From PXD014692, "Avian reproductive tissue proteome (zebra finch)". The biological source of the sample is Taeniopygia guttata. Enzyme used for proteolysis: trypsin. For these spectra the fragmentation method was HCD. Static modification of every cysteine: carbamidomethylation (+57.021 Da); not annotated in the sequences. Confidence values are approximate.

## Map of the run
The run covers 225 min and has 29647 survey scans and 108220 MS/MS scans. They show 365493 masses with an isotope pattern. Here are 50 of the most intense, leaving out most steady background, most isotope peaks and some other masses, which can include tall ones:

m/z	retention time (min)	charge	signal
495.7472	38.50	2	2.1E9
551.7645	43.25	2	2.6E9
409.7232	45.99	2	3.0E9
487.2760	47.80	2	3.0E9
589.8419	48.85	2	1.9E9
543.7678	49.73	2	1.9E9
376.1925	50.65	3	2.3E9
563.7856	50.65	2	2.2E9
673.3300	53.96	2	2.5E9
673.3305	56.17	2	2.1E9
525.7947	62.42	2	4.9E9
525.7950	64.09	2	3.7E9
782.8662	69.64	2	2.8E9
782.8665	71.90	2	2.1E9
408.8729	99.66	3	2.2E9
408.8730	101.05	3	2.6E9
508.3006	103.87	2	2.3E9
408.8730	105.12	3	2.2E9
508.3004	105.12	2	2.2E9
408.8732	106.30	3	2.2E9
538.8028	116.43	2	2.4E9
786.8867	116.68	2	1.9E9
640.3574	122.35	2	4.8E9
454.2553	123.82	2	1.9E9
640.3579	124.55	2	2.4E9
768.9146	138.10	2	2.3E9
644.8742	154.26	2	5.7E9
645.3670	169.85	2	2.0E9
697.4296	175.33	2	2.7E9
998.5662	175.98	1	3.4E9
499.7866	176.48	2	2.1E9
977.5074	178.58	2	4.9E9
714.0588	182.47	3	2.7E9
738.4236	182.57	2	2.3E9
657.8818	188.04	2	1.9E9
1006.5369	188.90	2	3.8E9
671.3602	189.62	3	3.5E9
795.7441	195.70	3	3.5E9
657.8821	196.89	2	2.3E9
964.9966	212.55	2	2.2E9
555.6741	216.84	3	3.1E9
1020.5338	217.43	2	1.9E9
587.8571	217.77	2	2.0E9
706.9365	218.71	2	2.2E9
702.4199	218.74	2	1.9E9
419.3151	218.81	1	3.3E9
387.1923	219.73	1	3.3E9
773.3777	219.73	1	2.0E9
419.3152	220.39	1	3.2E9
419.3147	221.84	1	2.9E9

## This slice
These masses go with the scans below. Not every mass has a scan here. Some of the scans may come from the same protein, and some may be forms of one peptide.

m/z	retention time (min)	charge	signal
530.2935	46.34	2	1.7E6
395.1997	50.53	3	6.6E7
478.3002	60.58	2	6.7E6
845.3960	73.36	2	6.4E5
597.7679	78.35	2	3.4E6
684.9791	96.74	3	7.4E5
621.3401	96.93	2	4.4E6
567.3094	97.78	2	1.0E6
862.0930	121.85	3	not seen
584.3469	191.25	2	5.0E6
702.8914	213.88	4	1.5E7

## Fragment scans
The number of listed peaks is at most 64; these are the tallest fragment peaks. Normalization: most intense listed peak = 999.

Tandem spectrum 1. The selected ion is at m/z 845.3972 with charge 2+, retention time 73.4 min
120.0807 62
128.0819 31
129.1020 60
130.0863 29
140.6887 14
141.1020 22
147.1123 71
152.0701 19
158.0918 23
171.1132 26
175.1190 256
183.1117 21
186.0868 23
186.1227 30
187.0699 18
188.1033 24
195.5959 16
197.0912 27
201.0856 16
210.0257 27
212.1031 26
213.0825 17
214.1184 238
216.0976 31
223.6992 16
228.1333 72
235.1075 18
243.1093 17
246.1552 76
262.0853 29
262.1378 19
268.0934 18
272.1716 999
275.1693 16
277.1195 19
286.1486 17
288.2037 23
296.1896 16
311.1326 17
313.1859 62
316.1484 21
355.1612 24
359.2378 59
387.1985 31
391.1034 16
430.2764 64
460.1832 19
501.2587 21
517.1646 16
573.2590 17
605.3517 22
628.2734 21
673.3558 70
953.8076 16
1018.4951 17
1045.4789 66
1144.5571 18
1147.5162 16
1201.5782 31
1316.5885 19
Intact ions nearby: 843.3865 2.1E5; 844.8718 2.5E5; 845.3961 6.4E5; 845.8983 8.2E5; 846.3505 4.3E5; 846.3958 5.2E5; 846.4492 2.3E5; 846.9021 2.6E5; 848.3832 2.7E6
Putative IDs: no confident match

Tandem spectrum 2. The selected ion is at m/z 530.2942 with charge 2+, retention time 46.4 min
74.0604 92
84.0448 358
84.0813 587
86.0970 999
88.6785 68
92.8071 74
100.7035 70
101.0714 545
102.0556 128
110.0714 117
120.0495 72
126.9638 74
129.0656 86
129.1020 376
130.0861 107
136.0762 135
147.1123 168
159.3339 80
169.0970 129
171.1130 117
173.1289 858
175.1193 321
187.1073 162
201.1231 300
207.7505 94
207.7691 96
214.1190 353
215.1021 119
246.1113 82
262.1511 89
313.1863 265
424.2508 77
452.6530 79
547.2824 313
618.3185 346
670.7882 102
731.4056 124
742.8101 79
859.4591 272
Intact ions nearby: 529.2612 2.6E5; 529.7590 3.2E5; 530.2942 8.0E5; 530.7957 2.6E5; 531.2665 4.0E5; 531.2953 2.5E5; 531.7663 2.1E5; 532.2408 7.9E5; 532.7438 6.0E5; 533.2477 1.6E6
Putative IDs:
* TVQLAGVESR | secure, 99%
Protein: Uncharacterized protein (VIT2, H0Z847)
What each peak is: 74.0604: a(1), 84.0448: immonium E-H2O, 86.0970: immonium L/I, 101.0714: immonium Q, 102.0556: immonium E, 129.0656: internal AG, 173.1289: a(2), 175.1193: y(1), 201.1231: b(2), 262.1511: y(2), 313.1863: internal QLA, 424.2508: b(4)-H2O, 547.2824: y(5), 618.3185: y(6), 731.4056: y(7), 859.4591: y(8)

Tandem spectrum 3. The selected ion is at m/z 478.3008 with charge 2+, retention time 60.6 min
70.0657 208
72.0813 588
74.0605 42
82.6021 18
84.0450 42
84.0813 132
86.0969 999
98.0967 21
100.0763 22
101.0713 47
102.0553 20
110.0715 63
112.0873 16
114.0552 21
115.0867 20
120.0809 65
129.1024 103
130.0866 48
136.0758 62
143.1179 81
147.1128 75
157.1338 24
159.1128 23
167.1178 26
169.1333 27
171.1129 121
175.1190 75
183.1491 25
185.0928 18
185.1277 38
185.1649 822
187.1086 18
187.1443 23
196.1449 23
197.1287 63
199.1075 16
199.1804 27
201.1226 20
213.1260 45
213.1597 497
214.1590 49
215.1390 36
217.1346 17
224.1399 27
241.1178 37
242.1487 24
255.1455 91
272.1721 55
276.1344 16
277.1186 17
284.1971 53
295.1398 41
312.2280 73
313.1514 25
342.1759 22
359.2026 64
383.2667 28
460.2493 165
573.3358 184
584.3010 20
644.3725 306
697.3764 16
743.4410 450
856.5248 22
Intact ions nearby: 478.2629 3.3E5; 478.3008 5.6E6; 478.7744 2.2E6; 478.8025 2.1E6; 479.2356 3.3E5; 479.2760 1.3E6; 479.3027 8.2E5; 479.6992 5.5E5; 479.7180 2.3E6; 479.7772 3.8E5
Putative IDs:
* VIVALTSPR | secure, 99%
Protein: Uncharacterized protein (VIT2, H0Z847)
What each peak is: 70.0657: immonium P, 72.0813: immonium V, 74.0605: immonium T, 86.0969: immonium L/I, 112.0873: immonium R-NH3, 143.1179: internal VA-CO, 157.1338: internal AL-CO, 171.1129: internal VA, 175.1190: y(1), 185.0928: internal SP, 185.1277: internal AL, 185.1649: a(2), 187.1443: internal LT-CO, 197.1287: internal LT-H2O, 213.1597: b(2), 215.1390: internal LT, 255.1455: y(2)-NH3, 272.1721: y(2), 284.1971: internal IVA, 312.2280: b(3), 342.1759: y(3)-NH3, 359.2026: y(3), 383.2667: b(4), 460.2493: y(4), 573.3358: y(5), 644.3725: y(6), 743.4410: y(7), 856.5248: y(8)

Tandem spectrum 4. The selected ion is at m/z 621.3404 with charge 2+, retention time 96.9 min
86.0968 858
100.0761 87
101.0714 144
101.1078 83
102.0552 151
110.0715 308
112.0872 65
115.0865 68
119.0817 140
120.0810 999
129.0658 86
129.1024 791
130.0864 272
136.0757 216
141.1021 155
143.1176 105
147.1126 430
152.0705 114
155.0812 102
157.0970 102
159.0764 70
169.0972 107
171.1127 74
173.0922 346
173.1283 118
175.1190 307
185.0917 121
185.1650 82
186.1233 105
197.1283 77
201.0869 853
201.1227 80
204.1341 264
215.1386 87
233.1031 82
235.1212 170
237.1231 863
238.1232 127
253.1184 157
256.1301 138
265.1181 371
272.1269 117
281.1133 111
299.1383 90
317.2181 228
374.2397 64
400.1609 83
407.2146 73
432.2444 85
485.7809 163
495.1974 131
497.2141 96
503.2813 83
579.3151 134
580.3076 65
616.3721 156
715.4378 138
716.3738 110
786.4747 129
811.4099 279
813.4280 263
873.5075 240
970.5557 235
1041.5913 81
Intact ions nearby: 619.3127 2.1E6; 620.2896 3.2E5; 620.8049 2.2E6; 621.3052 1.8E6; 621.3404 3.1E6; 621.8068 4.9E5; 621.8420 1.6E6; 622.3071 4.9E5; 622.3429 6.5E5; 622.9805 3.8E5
Putative IDs:
* AEAPSAVLENLK | secure, 99%
Protein: Uncharacterized protein (VIT2, H0Z847)
What each peak is: 86.0968: immonium L/I, 101.1078: immonium K, 102.0552: immonium E, 129.1024: y(1)-H2O, 130.0864: y(1)-NH3, 147.1126: y(1), 173.0922: a(2), 201.0869: b(2), 256.1301: internal APS, 272.1269: b(3), 374.2397: y(3), 485.7809: y(9)++, 503.2813: y(4), 616.3721: y(5), 715.4378: y(6), 786.4747: y(7), 873.5075: y(8), 970.5557: y(9), 1041.5913: y(10)

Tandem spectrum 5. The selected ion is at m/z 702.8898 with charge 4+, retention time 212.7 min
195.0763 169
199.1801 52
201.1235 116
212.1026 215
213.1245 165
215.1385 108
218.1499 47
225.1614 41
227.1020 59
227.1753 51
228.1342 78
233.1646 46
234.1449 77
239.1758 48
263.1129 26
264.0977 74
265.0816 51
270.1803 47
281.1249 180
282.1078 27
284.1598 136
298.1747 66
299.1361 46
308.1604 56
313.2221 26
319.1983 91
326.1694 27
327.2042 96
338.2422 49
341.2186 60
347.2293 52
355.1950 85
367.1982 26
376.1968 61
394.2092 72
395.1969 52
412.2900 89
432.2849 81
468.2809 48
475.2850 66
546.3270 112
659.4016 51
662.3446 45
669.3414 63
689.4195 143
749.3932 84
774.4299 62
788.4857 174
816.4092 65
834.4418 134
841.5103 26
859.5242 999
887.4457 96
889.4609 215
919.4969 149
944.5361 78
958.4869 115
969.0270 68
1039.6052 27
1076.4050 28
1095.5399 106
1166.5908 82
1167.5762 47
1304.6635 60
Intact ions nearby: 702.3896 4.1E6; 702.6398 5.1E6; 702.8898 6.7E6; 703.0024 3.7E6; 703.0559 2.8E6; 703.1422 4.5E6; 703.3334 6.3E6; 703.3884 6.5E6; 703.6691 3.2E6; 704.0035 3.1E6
Putative IDs:
* AAGSVWKGLVGLGLFALAHAAFSAAQHR isolated at M+2 | probable, 90%
Protein: Membrane magnesium transporter (MMGT1, A0A674HMY5)
What each peak is: 326.1694: y(6)-H2O++, 669.3414: y(6), 749.3932: y(14)++, 816.4092: y(7), 834.4418: y(16)++, 887.4457: y(8), 919.4969: y(18)++, 958.4869: y(9), 969.0270: y(19)++, 1095.5399: y(10), 1166.5908: y(11)

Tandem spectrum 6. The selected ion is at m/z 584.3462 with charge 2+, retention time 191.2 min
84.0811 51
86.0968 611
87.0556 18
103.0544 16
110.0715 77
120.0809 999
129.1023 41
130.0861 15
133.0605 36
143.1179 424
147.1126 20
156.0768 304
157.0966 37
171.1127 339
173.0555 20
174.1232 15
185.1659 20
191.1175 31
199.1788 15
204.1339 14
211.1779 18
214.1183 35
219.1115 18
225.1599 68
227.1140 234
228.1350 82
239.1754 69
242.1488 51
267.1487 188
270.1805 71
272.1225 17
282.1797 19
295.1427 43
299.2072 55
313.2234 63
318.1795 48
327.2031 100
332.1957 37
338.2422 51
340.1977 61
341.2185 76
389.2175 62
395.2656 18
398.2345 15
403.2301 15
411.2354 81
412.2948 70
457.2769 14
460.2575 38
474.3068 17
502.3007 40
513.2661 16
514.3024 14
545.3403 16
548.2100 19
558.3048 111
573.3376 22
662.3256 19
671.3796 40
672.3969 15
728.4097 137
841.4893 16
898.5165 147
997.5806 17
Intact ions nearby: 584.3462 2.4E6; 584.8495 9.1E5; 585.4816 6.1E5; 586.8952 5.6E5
Putative IDs:
* GLVGLGLFALAH | secure, 99%
Protein: Membrane magnesium transporter (MMGT1, A0A674HMY5)
What each peak is: 86.0968: immonium L/I, 110.0715: immonium H, 120.0809: immonium F, 129.1023: internal VG-CO, 143.1179: a(2), 156.0768: y(1), 157.0966: internal VG, 171.1127: b(2), 191.1175: internal FA-CO, 219.1115: internal FA, 227.1140: y(2), 228.1350: internal GLG, 270.1805: b(3), 299.2072: a(4), 318.1795: internal GLF, 327.2031: b(4), 332.1957: internal LFA, 340.1977: y(3), 341.2185: internal GLGL, 389.2175: internal GLFA, 411.2354: y(4), 558.3048: y(5), 728.4097: y(7), 841.4893: y(8), 898.5165: y(9), 997.5806: y(10)

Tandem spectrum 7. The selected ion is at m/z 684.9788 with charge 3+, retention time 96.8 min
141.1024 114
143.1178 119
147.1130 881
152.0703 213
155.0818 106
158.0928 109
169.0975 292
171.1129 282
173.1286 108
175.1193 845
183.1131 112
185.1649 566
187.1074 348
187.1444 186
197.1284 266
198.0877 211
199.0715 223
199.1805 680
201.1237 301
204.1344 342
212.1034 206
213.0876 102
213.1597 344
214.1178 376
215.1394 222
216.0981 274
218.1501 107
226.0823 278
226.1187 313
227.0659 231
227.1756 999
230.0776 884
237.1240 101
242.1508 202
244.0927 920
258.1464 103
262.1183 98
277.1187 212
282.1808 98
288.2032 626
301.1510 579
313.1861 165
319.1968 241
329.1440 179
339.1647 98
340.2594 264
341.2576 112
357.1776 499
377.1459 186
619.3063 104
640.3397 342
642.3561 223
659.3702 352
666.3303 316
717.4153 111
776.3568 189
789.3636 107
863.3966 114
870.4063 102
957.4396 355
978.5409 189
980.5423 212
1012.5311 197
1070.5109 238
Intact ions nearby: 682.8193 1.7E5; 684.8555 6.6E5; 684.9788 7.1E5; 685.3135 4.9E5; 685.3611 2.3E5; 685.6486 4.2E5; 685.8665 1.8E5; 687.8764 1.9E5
Putative IDs:
* GGDVFGDTSFLSNHGGADTAK | secure, 99%
Protein: CDC42 effector protein 1 (CDC42EP1, A0A674GPK6)
What each peak is: 147.1130: y(1), 201.1237: y(2)-NH3, 218.1501: y(2), 230.0776: b(3), 244.0927: internal GAD, 301.1510: y(7)-H2O++, 319.1968: y(3), 329.1440: b(4), 619.3063: y(7), 789.3636: y(16)++, 870.4063: y(9), 957.4396: y(10)

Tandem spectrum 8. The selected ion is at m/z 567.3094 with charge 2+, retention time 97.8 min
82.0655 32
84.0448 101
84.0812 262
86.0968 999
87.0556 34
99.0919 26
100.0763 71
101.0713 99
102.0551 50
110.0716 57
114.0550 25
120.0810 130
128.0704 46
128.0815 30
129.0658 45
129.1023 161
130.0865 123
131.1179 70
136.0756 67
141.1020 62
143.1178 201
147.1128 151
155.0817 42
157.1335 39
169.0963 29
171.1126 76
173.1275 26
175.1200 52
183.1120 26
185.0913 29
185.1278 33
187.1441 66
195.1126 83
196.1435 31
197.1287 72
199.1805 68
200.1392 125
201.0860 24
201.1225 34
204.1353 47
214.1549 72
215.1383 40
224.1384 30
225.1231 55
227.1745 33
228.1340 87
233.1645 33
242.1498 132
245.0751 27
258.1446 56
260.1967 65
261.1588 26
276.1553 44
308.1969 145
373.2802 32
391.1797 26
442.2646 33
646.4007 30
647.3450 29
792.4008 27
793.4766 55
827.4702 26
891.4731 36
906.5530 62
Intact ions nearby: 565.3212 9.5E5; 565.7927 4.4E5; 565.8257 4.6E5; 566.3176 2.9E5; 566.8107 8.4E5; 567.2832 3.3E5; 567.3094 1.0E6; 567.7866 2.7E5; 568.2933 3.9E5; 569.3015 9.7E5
Putative IDs:
* IQVALWM[Oxidation]AGK isolated at M+1 | outside chance, 25%
* IQVALW[Oxidation]MAGK isolated at M+1 | outside chance, 5%
* none of these | favoured, 70%
Protein: Uncharacterized protein (VIT2, H0Z847), if the peptide is right
What each peak is (first sequence): 84.0448: immonium Q-NH3, 84.0812: immonium K-NH3, 86.0968: immonium L/I, 101.0713: immonium Q, 129.1023: y(1)-H2O, 130.0865: y(1)-NH3, 147.1128: y(1), 204.1353: y(2), 214.1549: a(2), 224.1384: b(2)-H2O, 225.1231: b(2)-NH3, 242.1498: b(2), 258.1446: y(3)-NH3, 792.4008: y(7), 891.4731: y(8)

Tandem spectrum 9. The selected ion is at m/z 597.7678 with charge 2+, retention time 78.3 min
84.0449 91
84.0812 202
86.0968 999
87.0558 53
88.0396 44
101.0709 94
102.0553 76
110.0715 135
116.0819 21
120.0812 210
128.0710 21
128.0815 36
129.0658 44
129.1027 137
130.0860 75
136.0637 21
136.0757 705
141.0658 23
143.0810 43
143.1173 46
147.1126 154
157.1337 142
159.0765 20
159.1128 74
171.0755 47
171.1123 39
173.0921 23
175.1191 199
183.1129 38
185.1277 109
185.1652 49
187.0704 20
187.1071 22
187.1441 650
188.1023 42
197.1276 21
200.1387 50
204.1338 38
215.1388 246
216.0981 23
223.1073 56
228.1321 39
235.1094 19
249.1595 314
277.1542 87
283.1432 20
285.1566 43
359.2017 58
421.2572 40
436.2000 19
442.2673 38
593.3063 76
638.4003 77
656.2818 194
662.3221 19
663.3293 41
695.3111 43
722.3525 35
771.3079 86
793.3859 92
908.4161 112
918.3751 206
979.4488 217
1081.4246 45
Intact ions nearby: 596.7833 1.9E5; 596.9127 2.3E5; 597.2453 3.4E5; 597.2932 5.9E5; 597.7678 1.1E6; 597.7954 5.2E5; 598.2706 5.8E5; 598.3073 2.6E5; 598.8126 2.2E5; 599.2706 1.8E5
Putative IDs:
* LYFDGYTCR | probable, 90%
Protein: Uncharacterized protein (VIT2, H0Z847)
What each peak is: 86.0968: immonium L/I, 88.0396: immonium D, 120.0812: immonium F, 136.0757: immonium Y, 175.1191: y(1), 249.1595: a(2), 277.1542: b(2), 436.2000: y(3), 656.2818: y(5), 771.3079: y(6), 918.3751: y(7)
Likely interfering peptide: TLADAEGDVFR [z=2] - 215.1388: b(2), 421.2572: y(3), 593.3063: y(5), 793.3859: y(7), 979.4488: y(9)

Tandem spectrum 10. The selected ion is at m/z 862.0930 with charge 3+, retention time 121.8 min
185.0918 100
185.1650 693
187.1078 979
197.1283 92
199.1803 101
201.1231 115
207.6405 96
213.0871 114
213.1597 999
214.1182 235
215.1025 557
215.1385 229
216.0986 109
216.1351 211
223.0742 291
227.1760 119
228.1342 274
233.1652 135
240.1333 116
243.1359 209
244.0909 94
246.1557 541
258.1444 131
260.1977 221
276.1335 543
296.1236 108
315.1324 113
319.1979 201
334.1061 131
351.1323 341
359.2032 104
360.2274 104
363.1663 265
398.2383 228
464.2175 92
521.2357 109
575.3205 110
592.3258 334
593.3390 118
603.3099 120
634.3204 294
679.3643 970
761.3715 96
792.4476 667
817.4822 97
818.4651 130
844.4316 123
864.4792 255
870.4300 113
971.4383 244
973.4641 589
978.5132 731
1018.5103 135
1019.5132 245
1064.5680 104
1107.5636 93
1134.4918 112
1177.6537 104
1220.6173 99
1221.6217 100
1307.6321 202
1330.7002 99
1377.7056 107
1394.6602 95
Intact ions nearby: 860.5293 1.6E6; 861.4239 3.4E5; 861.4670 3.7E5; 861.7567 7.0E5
Putative IDs:
* VLFQSPDTVNSSSNQDALSSSSALK isolated at M+2 | probable, 85%
* none of these | outside chance, 15%
Protein: Membrane magnesium transporter (MMGT1, A0A674HMY5)
What each peak is: 185.1650: a(2), 201.1231: y(4)-NH3++, 213.1597: b(2), 260.1977: y(2), 315.1324: internal QDA, 360.2274: b(3), 363.1663: internal FQS, 575.3205: b(5), 592.3258: y(6), 679.3643: y(7), 792.4476: y(8), 870.4300: b(8)-H2O, 978.5132: y(10), 1220.6173: y(12), 1221.6217: y(12) iso1, 1307.6321: y(13)

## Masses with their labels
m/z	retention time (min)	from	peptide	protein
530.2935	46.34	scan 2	TVQLAGVESR	VIT2
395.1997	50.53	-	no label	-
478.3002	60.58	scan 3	VIVALTSPR	VIT2
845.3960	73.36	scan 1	no label	-
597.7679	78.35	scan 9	LYFDGYTCR	VIT2
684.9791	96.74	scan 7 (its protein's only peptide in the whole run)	GGDVFGDTSFLSNHGGADTAK	CDC42EP1 (rests on one peptide)
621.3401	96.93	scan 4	AEAPSAVLENLK	VIT2
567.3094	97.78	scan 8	IQVALWM[Oxidation]AGK isolated at M+1 (only a guess)	VIT2, if the peptide is right
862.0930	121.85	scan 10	VLFQSPDTVNSSSNQDALSSSSALK isolated at M+2	MMGT1
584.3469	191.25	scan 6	GLVGLGLFALAH	MMGT1
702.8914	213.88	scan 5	AAGSVWKGLVGLGLFALAHAAFSAAQHR isolated at M+2	MMGT1

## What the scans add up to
- Scans 2, 3, 4 and 9: 4 peptides of Uncharacterized protein (VIT2, H0Z847). These scans cover residues 1585-1593, 1637-1648, 1765-1773 and 1840-1849 of its 1919 residues. Scan 8 may belong here too.
- Scans 5, 6 and 10: 3 peptides of Membrane magnesium transporter (MMGT1, A0A674HMY5). These scans cover residues 2-29 and 100-124 of its 133 residues.